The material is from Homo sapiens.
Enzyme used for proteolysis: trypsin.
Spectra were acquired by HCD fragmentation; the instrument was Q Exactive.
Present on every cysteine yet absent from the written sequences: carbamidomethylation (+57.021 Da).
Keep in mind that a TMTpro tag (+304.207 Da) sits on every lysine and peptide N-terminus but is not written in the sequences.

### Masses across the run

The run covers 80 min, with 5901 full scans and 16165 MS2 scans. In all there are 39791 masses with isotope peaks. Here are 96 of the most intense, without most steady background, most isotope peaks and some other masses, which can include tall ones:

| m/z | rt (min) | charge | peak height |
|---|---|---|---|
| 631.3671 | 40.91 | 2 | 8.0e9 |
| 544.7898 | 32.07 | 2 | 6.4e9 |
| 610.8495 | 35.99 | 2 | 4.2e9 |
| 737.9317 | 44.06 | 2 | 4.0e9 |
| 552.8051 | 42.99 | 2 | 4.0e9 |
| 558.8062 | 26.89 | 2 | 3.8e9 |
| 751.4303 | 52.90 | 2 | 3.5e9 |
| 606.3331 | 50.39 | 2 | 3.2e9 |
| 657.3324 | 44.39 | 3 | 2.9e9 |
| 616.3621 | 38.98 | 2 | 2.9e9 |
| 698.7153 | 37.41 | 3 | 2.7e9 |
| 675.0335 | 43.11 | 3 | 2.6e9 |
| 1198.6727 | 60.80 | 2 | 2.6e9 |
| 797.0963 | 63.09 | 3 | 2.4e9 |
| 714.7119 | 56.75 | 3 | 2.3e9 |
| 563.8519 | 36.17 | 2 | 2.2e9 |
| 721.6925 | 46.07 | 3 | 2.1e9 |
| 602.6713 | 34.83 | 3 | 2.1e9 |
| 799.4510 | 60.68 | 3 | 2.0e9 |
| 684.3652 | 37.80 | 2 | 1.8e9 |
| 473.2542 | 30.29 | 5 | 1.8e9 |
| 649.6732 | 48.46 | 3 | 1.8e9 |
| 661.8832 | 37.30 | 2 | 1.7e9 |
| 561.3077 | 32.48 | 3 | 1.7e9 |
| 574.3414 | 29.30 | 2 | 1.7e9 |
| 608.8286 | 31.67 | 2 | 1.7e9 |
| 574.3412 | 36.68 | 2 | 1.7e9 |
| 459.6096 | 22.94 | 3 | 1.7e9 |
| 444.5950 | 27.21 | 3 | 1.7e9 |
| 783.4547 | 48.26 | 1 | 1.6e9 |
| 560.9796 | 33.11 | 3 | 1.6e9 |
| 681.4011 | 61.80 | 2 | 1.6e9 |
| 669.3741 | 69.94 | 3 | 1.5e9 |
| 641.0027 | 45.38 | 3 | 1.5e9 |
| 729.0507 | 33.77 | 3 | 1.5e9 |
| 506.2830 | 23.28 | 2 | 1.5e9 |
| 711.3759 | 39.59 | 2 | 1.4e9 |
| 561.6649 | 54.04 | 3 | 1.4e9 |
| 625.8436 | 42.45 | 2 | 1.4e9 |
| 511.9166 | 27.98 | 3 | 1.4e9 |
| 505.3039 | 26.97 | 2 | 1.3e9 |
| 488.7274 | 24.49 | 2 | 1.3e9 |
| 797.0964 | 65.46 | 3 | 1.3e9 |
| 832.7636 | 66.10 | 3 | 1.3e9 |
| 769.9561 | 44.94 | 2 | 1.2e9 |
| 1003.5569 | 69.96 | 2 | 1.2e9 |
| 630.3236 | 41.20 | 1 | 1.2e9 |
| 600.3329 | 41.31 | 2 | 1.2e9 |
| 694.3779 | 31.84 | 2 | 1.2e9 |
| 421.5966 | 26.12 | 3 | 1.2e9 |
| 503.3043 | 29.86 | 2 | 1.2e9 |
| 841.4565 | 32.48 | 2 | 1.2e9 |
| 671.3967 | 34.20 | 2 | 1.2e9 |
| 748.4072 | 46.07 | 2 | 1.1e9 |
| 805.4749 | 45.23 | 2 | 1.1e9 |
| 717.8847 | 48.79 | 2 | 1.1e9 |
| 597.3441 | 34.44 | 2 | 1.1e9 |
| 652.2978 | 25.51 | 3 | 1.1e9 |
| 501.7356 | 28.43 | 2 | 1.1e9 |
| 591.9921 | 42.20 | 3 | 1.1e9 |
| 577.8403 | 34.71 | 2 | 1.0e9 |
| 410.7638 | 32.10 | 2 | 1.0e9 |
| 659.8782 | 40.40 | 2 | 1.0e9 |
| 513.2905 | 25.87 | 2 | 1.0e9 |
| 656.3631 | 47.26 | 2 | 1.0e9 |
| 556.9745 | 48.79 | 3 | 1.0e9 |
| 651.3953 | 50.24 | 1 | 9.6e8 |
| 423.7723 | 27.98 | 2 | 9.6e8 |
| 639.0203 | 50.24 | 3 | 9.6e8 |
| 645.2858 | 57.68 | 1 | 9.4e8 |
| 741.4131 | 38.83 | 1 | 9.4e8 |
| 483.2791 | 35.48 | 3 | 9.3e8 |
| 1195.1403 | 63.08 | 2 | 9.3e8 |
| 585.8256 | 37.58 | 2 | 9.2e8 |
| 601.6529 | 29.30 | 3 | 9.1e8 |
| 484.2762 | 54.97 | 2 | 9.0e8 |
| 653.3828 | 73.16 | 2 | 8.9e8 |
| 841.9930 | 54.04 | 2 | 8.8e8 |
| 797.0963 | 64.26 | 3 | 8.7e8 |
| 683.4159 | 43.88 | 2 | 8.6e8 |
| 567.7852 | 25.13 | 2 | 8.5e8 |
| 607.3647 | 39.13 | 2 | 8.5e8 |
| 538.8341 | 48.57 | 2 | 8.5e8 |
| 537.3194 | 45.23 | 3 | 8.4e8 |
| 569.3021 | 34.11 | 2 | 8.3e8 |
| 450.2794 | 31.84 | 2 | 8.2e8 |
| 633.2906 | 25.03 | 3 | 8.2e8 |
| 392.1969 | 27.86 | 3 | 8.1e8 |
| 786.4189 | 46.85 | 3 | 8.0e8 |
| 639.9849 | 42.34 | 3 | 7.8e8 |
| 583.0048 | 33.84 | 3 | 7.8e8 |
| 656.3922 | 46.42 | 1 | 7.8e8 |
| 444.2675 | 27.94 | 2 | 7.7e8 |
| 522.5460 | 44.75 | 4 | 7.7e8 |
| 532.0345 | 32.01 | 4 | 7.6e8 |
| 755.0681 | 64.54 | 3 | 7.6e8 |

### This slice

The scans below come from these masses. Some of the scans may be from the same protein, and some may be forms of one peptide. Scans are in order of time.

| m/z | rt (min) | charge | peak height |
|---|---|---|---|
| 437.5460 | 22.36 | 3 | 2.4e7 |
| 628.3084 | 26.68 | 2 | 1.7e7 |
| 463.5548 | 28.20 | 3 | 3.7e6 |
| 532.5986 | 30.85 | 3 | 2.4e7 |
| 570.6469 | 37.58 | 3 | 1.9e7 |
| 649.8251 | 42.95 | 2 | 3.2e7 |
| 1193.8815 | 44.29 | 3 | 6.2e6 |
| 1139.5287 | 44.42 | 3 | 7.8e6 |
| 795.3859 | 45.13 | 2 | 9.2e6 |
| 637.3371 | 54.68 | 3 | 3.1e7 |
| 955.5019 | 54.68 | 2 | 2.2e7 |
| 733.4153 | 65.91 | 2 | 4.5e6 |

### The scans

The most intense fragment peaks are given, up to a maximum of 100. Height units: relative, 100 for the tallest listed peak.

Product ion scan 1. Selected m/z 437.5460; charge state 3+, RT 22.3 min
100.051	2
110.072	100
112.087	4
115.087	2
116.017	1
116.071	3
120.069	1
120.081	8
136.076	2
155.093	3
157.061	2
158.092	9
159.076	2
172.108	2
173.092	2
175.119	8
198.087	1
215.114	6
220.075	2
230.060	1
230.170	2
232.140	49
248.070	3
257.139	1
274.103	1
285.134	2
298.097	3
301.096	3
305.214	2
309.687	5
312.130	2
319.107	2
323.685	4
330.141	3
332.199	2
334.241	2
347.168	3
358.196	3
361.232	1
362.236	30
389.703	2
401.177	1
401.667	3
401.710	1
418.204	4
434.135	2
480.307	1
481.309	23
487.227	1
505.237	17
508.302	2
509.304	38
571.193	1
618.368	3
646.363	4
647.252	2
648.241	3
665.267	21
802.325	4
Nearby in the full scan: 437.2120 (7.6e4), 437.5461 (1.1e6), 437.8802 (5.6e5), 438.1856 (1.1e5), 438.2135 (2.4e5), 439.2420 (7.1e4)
Assignments:
175.119,y1
232.140,y2
347.168,y3
418.204,y4
505.237,y5
665.267,y6
802.325,y7
401.667,y7²⁺
362.236,b1
509.304,b2
646.363,b3
323.685,b3²⁺
158.092,y1-NH3
215.114,y2-NH3
330.141,y3-NH3
401.177,y4-NH3
487.227,y5-H2O
647.252,y6-H2O
648.241,y6-NH3
334.241,a1
481.309,a2
618.368,a3
159.076,internal SA
220.075,internal CS-CO
230.060,internal CS-H2O
248.070,internal CS
257.139,internal FH-CO
274.103,internal SAD
285.134,internal FH
298.097,internal HC
301.096,internal CSA-H2O
319.107,internal CSA
434.135,internal CSAD
110.072,H immonium
112.087,R-NH3 immonium
120.081,F immonium
305.214,tag ion
Interpretation: GFHCSADGR
Posterior probability: 0.99

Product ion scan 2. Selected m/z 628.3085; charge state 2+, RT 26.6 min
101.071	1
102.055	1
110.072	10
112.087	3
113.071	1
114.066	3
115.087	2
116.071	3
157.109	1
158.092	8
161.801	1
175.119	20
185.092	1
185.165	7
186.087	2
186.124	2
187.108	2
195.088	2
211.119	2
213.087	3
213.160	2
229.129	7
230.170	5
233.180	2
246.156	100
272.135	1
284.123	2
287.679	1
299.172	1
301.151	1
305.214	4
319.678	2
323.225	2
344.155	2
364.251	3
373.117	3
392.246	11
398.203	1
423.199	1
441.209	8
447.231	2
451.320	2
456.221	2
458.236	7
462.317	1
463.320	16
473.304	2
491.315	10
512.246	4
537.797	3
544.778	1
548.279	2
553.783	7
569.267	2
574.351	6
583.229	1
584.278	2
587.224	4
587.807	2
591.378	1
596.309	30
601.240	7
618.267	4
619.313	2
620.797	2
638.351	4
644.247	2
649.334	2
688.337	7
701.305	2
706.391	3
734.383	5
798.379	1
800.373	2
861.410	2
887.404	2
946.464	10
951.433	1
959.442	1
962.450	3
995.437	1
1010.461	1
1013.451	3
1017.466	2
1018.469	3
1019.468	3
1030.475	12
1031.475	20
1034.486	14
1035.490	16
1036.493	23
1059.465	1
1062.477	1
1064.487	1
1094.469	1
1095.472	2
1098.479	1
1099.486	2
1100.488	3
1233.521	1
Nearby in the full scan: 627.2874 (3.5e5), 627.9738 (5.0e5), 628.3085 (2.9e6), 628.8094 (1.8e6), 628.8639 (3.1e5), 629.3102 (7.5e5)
Assignments:
175.119,y1
246.156,y2
458.236,y4
618.267,y5
392.246,b1
491.315,b2
638.351,b3
798.379,b4
1010.461,b6
157.109,y1-H2O
158.092,y1-NH3
229.129,y2-NH3
344.155,y3-NH3
441.209,y4-NH3
601.240,y5-NH3
701.305,y6-CH4SO
800.373,y7-CH4SO
473.304,b2-H2O
574.351,b3-CH4SO
734.383,b4-CH4SO
946.464,b6-CH4SO
364.251,a1
463.320,a2
596.309,precursor-CH4SO²⁺
185.092,internal PD-CO
213.087,internal PD
284.123,internal PDA
373.117,internal CPD
112.087,R-NH3 immonium
305.214,tag ion
Interpretation: SVM(+15.99)CPDAR
Posterior probability: 0.99

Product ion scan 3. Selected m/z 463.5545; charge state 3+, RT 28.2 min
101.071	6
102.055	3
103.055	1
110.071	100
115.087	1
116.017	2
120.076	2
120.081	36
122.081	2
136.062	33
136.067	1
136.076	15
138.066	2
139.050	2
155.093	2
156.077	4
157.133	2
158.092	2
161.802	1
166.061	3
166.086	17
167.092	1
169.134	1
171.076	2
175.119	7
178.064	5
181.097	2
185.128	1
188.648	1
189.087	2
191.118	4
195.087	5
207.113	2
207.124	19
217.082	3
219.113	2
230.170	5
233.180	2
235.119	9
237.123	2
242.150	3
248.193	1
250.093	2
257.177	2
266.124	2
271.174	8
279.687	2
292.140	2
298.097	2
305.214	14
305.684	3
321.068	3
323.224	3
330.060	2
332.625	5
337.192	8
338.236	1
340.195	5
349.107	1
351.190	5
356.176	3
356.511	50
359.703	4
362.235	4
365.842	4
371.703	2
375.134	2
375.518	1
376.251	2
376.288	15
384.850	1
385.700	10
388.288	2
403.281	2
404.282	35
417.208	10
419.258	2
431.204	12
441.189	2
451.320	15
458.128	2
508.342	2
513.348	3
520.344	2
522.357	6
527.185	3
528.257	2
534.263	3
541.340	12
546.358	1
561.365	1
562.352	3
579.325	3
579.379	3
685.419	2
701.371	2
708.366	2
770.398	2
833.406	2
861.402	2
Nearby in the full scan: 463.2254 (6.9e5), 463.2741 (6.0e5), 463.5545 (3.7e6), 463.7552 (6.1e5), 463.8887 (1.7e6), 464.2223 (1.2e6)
Assignments:
166.086,y1
237.123,y2
431.204,y4
528.257,y5
404.282,b1
541.340,b2
271.174,b2²⁺
701.371,b3
351.190,b3²⁺
861.402,b4
219.113,y2-H2O
376.288,a1
513.348,a2
833.406,a4
167.092,internal HG-CO
195.087,internal HG
207.124,internal PH-CO
235.119,internal PH
266.124,internal HGA
292.140,internal PHG
298.097,internal HC
321.068,internal CC
458.128,internal HCC
110.071,H immonium
120.081,F immonium
305.214,tag ion
Interpretation: VHCCPHGAF
Posterior probability: 0.98

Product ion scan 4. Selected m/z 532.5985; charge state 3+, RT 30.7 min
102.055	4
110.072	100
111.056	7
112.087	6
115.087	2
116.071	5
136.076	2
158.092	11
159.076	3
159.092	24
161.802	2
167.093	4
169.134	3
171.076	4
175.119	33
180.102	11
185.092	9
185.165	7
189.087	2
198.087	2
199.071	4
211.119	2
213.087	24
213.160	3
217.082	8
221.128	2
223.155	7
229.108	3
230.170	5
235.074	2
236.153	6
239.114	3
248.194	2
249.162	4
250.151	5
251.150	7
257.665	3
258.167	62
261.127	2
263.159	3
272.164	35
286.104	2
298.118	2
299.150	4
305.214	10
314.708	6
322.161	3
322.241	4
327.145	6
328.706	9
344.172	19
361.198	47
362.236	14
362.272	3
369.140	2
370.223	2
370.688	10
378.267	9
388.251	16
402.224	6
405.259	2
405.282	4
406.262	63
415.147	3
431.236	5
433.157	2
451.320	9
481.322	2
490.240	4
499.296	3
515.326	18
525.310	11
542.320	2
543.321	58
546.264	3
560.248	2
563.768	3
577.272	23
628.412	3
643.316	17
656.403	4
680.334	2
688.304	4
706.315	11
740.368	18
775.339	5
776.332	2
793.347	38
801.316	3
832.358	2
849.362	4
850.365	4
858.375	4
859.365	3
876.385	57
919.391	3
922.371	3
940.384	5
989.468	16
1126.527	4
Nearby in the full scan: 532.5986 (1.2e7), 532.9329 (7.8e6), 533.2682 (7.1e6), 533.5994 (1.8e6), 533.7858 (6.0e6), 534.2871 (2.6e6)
Assignments:
175.119,y1
361.198,y2
490.240,y3
577.272,y4
706.315,y5
793.347,y6
940.384,y7
406.262,b1
543.321,b2
272.164,b2²⁺
656.403,b3
328.706,b3²⁺
402.224,b4²⁺
158.092,y1-NH3
344.172,y2-NH3
560.248,y4-NH3
688.304,y5-H2O
775.339,y6-H2O
876.385,y7-CH4SO
922.371,y7-H2O
989.468,y8-CH4SO
1126.527,y9-CH4SO
525.310,b2-H2O
263.159,b2-H2O²⁺
378.267,a1
515.326,a2
628.412,a3
189.087,internal SE-CO
199.071,internal SE-H2O
217.082,internal SE
223.155,internal HL-CO
235.074,internal M(+15.99)S
251.150,internal HL
261.127,internal LM(+15.99)
433.157,internal SESE
102.055,E immonium
110.072,H immonium
112.087,R-NH3 immonium
159.092,W immonium
305.214,tag ion
Interpretation: THLM(+15.99)SESEWR
Posterior probability: 0.99

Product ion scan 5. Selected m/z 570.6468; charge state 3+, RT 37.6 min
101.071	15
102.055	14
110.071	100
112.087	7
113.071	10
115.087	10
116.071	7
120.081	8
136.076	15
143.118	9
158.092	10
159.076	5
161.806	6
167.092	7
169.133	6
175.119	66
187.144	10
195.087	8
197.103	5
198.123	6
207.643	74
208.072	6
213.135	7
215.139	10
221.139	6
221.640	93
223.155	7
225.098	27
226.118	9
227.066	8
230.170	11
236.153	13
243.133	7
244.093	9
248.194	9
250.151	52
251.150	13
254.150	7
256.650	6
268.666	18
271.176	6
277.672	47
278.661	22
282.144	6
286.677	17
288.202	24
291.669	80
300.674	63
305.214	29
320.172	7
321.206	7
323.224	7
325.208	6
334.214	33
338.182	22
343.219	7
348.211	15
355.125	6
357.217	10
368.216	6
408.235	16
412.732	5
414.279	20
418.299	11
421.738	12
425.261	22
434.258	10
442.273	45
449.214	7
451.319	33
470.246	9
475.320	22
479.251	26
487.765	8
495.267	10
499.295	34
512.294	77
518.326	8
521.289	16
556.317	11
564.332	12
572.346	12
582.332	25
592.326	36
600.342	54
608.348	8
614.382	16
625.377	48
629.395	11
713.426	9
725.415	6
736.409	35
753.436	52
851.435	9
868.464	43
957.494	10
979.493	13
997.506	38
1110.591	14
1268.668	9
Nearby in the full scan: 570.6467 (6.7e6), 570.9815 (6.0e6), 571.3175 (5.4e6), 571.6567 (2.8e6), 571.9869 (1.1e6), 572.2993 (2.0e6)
Assignments:
175.119,y1
582.332,y4
291.669,y4²⁺
348.211,y5²⁺
421.738,y6²⁺
499.295,b2
250.151,b2²⁺
556.317,b3
278.661,b3²⁺
868.464,b6
158.092,y1-NH3
851.435,b6-NH3
997.506,b7-H2O
1110.591,b8-H2O
101.071,Q immonium
110.071,H immonium
112.087,R-NH3 immonium
120.081,F immonium
305.214,tag ion
Interpretation: GHGPQSFIHRNR
Posterior probability: 0.45
Alternatives: anything else, 0.55

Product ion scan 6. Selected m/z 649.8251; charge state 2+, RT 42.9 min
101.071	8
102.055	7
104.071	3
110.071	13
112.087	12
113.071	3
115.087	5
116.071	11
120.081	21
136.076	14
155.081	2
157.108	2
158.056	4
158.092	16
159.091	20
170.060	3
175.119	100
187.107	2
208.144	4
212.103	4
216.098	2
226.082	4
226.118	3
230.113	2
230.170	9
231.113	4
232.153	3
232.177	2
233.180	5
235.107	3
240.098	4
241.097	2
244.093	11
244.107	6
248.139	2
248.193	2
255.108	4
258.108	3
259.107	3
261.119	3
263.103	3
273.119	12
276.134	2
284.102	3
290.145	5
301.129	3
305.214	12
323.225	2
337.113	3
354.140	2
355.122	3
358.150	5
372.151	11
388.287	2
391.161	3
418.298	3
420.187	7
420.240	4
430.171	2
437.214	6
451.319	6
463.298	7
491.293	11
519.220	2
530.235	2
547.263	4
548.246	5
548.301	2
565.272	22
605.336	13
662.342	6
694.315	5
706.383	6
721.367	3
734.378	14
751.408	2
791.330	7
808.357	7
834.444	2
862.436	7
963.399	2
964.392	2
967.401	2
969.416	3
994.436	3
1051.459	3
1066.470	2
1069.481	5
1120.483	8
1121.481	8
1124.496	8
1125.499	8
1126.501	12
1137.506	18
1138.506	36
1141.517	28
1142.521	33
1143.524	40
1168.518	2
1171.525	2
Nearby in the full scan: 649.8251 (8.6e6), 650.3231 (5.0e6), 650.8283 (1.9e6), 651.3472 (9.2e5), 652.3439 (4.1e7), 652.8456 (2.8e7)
Assignments:
175.119,y1
290.145,y2
437.214,y3
565.272,y4
694.315,y5
808.357,y6
491.293,b1
605.336,b2
734.378,b3
862.436,b4
157.108,y1-H2O
158.092,y1-NH3
273.119,y2-NH3
420.187,y3-NH3
547.263,y4-H2O
548.246,y4-NH3
791.330,y6-NH3
463.298,a1
706.383,a3
834.444,a4
354.140,internal NEQ-H2O
372.151,internal NEQ
391.161,internal QFD
519.220,internal NEQF
101.071,Q immonium
102.055,E immonium
112.087,R-NH3 immonium
120.081,F immonium
159.091,W immonium
305.214,tag ion
Interpretation: WNEQFDR
Posterior probability: 0.99

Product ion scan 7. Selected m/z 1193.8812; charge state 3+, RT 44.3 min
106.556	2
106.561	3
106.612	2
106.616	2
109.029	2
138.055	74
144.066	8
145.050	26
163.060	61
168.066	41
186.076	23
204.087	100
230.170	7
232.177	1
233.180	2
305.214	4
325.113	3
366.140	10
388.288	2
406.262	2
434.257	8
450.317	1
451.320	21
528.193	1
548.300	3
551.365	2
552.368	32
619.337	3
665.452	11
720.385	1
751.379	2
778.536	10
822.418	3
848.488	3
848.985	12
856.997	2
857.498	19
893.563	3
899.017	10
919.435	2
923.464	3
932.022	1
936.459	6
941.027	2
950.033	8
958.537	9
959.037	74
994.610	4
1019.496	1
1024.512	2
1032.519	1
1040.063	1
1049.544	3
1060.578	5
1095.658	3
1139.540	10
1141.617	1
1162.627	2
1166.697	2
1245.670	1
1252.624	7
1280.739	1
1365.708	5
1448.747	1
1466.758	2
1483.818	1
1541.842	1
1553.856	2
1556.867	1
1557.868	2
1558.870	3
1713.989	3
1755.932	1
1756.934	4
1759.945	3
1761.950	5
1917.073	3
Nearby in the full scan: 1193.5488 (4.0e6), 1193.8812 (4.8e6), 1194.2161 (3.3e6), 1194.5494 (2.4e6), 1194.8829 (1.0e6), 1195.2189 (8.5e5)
Assignments:
451.320,y1
552.368,y2
665.452,y3
778.536,y4
893.563,y5
994.610,y6
1095.658,y7
1166.697,y8
1280.739,y9
434.257,b1
548.300,b2
619.337,b3
720.385,b4
936.459,b6
1049.544,b7
1162.627,b8
919.435,b6-NH3
1032.519,b7-NH3
1245.670,b9-H2O
406.262,a1
138.055,oxonium HexNAc fragment
144.066,oxonium HexNAc fragment
168.066,oxonium HexNAc-2H2O
186.076,oxonium HexNAc-H2O
204.087,oxonium HexNAc
366.140,oxonium HexHexNAc
528.193,oxonium Hex2HexNAc
857.498,Y0²⁺
959.037,Y1²⁺
1060.578,Y2²⁺
1713.989,Y0
1917.073,Y1
305.214,tag ion
Interpretation: EN(+1864.63)ATTDLLTK at M+1
Posterior probability: 0.90

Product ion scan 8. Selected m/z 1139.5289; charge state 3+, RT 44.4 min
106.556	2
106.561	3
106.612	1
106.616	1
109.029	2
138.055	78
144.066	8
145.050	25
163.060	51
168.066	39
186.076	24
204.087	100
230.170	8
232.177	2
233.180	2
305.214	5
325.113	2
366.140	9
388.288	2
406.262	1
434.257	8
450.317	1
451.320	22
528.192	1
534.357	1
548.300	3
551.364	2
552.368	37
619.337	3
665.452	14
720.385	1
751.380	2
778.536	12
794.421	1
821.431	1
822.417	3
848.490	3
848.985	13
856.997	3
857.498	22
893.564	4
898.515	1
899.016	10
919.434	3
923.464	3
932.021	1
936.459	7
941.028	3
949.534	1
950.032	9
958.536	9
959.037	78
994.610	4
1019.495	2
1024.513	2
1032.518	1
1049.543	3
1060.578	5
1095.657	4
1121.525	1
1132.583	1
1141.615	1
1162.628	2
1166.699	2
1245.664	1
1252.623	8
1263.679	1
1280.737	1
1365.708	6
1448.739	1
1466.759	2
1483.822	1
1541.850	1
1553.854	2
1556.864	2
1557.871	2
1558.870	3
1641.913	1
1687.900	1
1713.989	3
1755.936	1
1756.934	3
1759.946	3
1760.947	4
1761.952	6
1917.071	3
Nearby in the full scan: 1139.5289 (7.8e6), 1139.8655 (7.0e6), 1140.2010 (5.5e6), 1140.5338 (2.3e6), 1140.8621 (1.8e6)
Assignments:
451.320,y1
552.368,y2
665.452,y3
778.536,y4
893.564,y5
994.610,y6
1095.657,y7
1166.699,y8
1280.737,y9
434.257,b1
548.300,b2
619.337,b3
720.385,b4
821.431,b5
936.459,b6
1049.543,b7
1162.628,b8
1263.679,b9
534.357,y2-H2O
919.434,b6-NH3
1032.518,b7-NH3
1245.664,b9-H2O
406.262,a1
138.055,oxonium HexNAc fragment
144.066,oxonium HexNAc fragment
168.066,oxonium HexNAc-2H2O
186.076,oxonium HexNAc-H2O
204.087,oxonium HexNAc
366.140,oxonium HexHexNAc
528.192,oxonium Hex2HexNAc
857.498,Y0²⁺
959.037,Y1²⁺
1060.578,Y2²⁺
1713.989,Y0
1917.071,Y1
305.214,tag ion
Interpretation: EN(+1702.58)ATTDLLTK
Posterior probability: 0.90

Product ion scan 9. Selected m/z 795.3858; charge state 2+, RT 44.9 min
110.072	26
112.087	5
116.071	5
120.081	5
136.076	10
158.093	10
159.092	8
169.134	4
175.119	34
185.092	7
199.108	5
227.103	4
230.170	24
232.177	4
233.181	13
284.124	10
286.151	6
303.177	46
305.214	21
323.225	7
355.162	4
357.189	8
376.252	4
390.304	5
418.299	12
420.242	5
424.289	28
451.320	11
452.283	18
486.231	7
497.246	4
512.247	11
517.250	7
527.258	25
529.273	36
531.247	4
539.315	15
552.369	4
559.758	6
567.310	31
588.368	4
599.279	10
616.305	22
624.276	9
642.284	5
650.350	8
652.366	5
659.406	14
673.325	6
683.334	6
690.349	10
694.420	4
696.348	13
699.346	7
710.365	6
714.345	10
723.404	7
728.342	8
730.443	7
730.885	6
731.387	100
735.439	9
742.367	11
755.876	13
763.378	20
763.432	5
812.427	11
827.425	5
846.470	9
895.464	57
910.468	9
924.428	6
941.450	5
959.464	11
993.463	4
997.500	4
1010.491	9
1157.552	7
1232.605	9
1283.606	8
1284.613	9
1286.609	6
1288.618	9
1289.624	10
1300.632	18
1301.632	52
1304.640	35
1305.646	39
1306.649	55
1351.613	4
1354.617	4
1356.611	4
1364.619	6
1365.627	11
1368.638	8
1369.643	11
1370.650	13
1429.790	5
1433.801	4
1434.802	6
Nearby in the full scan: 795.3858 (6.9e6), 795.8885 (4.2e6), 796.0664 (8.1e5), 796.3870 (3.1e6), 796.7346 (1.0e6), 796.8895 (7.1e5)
Assignments:
175.119,y1
303.177,y3
529.273,y5
616.305,y6
452.283,b1
567.310,b2
714.345,b3
827.425,b4
158.093,y1-NH3
286.151,y3-NH3
512.247,y5-NH3
599.279,y6-NH3
699.346,y7-CH4SO
812.427,y8-CH4SO
959.464,y9-CH4SO
650.350,b3-CH4SO
763.432,b4-CH4SO
910.468,b5-CH4SO
997.500,b6-CH4SO
424.289,a1
539.315,a2
284.124,internal PEG
355.162,internal PEGA
112.087,R-NH3 immonium
120.081,F immonium
305.214,tag ion
Interpretation: FDM(+15.99)LM(+15.99)SPEGAR
Posterior probability: 0.99

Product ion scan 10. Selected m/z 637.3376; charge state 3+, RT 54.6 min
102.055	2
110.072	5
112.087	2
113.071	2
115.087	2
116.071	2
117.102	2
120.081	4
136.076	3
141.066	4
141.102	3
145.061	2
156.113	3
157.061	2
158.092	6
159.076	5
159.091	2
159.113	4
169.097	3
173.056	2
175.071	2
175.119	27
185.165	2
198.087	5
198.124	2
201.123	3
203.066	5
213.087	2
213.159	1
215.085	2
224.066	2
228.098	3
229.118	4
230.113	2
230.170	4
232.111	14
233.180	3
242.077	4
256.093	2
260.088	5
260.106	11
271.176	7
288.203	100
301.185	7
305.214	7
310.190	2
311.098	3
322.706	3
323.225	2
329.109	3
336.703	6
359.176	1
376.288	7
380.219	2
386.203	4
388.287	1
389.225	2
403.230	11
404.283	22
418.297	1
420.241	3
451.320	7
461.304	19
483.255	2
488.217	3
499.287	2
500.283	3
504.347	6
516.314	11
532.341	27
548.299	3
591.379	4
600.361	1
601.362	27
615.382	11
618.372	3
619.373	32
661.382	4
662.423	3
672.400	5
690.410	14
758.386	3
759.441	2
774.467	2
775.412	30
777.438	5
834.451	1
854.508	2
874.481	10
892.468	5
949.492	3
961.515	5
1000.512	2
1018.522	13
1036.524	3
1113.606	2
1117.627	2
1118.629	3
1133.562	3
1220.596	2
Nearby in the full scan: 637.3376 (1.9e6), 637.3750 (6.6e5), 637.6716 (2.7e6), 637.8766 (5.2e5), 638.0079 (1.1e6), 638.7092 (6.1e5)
Assignments:
175.119,y1
288.203,y2
403.230,y3
516.314,y4
615.382,y5
775.412,y6
874.481,y7
961.515,y8
1133.562,y10
1220.596,y11
404.283,b1
461.304,b2
532.341,b3
619.373,b4
690.410,b5
777.438,b6
892.468,b7
949.492,b8
1036.524,b9
158.092,y1-NH3
271.176,y2-NH3
386.203,y3-NH3
499.287,y4-NH3
758.386,y6-NH3
601.362,b4-H2O
672.400,b5-H2O
376.288,a1
504.347,a3
591.379,a4
141.066,internal AS-H2O
145.061,internal GS
159.076,internal AS
173.056,internal DG
175.071,internal SD-CO
185.165,internal VL-CO
201.123,internal LD-CO
203.066,internal SD
213.159,internal VL
229.118,internal LD
230.113,internal ASA
232.111,internal VC-CO
242.077,internal SDG-H2O
260.088,internal SDG
260.106,internal VC
359.176,internal VCV
488.217,internal CVLD
112.087,R-NH3 immonium
305.214,tag ion
Interpretation: VGASASDGSVCVLDLR
Posterior probability: 0.99

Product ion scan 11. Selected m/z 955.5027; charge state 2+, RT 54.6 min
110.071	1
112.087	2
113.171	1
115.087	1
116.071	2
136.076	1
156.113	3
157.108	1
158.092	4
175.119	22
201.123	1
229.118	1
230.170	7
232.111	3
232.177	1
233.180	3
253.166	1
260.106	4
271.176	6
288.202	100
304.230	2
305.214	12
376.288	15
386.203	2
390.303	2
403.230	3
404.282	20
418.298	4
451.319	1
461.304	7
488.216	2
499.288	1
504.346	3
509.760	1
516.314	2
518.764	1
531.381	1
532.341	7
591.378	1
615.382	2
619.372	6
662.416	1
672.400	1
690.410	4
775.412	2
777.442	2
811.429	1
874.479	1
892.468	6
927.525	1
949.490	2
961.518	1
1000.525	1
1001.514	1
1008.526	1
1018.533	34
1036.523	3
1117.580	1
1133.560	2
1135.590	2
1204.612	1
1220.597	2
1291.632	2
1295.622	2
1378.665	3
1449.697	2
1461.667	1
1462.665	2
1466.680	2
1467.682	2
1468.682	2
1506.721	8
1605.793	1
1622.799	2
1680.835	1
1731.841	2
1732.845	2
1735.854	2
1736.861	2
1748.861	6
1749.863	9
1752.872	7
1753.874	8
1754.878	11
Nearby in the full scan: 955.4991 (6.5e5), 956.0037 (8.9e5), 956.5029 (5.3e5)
The same neutral mass as scan 10, in a different charge state and at about the same time. Shared peaks include that scan's y3, y4, y5, y6, y7, y8, y10 and y11.
Assignments:
175.119,y1
288.202,y2
403.230,y3
516.314,y4
615.382,y5
775.412,y6
874.479,y7
961.518,y8
1018.533,y9
1133.560,y10
1220.597,y11
1291.632,y12
1378.665,y13
1449.697,y14
1506.721,y15
404.282,b1
461.304,b2
532.341,b3
619.372,b4
690.410,b5
777.442,b6
892.468,b7
949.490,b8
1036.523,b9
1135.590,b10
1295.622,b11
1622.799,b14
157.108,y1-H2O
158.092,y1-NH3
271.176,y2-NH3
386.203,y3-NH3
499.288,y4-NH3
1000.525,y9-H2O
1001.514,y9-NH3
672.400,b5-H2O
1117.580,b10-H2O
376.288,a1
504.346,a3
591.378,a4
662.416,a5
1008.526,a9
201.123,internal LD-CO
229.118,internal LD
232.111,internal VC-CO
260.106,internal VC
488.216,internal CVLD
112.087,R-NH3 immonium
305.214,tag ion
Interpretation: VGASASDGSVCVLDLR
Posterior probability: 0.99

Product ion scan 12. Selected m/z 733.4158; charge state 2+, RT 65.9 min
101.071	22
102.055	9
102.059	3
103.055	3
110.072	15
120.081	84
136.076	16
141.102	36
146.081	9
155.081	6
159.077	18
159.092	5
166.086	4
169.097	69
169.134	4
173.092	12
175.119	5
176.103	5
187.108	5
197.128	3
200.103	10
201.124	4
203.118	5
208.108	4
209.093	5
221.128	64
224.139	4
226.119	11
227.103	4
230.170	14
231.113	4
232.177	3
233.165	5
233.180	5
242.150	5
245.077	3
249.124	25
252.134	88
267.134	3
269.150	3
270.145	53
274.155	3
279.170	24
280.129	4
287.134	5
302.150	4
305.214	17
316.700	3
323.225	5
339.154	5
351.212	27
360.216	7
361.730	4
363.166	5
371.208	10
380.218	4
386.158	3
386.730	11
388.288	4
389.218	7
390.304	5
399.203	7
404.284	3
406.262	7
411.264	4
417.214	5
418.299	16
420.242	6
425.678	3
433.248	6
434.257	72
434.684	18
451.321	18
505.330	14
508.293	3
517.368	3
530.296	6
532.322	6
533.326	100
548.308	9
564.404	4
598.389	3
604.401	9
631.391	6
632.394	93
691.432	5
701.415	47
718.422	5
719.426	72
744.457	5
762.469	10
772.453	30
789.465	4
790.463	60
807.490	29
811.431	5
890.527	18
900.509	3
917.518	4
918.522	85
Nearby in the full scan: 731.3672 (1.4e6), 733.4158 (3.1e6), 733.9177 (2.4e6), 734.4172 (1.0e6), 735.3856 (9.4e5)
Assignments:
279.170,y2
380.218,y3
548.308,y5
434.257,b1
533.326,b2
632.394,b3
719.426,b4
790.463,b5
918.522,b6
433.248,y4-H2O
530.296,y5-H2O
701.415,b4-H2O
772.453,b5-H2O
900.509,b6-H2O
406.262,a1
505.330,a2
604.401,a3
691.432,a4
762.469,a5
890.527,a6
141.102,internal PA-CO
155.081,internal AT-H2O
159.077,internal SA
169.097,internal PA
173.092,internal AT
187.108,internal VS
200.103,internal AQ
221.128,internal TF-CO
226.119,internal QP
231.113,internal TF-H2O
249.124,internal TF
252.134,internal PAT-H2O
270.145,internal PAT
287.134,internal SAQ
417.214,internal PATF
101.071,Q immonium
102.055,E immonium
120.081,F immonium
305.214,tag ion
Interpretation: EVVSAQPATFL
Posterior probability: 0.99

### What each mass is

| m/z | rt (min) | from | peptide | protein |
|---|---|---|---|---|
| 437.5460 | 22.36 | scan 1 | GFHCSADGR | GRN |
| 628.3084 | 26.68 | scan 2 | SVM(+15.99)CPDAR | GRN |
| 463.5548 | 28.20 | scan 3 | VHCCPHGAF | GRN |
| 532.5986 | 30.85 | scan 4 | THLM(+15.99)SESEWR | CKS1B |
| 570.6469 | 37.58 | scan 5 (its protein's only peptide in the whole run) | GHGPQSFIHRNR (only a guess) | TSPYL6, if the peptide is right (rests on one peptide) |
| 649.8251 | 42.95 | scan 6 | WNEQFDR | SERPINB8 |
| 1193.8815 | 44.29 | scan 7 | EN(+1864.63)ATTDLLTK at M+1 | GRN |
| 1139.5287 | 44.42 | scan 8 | EN(+1702.58)ATTDLLTK | GRN |
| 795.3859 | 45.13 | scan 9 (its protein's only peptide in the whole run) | FDM(+15.99)LM(+15.99)SPEGAR | LRRC20 (rests on one peptide) |
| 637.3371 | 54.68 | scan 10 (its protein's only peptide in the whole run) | VGASASDGSVCVLDLR | TBL1XR1 (or a close relative) (rests on one peptide) |
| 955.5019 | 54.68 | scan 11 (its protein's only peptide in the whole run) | VGASASDGSVCVLDLR | TBL1XR1 (or a close relative) (rests on one peptide) |
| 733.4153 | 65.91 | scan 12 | EVVSAQPATFL | GRN |

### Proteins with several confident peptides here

- Scans 1, 2, 3, 7, 8 and 12: 5 peptides of Progranulin (GRN, P28799). These scans cover residues 102-110, 162-170, 205-212, 264-273 and 498-508 of its 593 residues.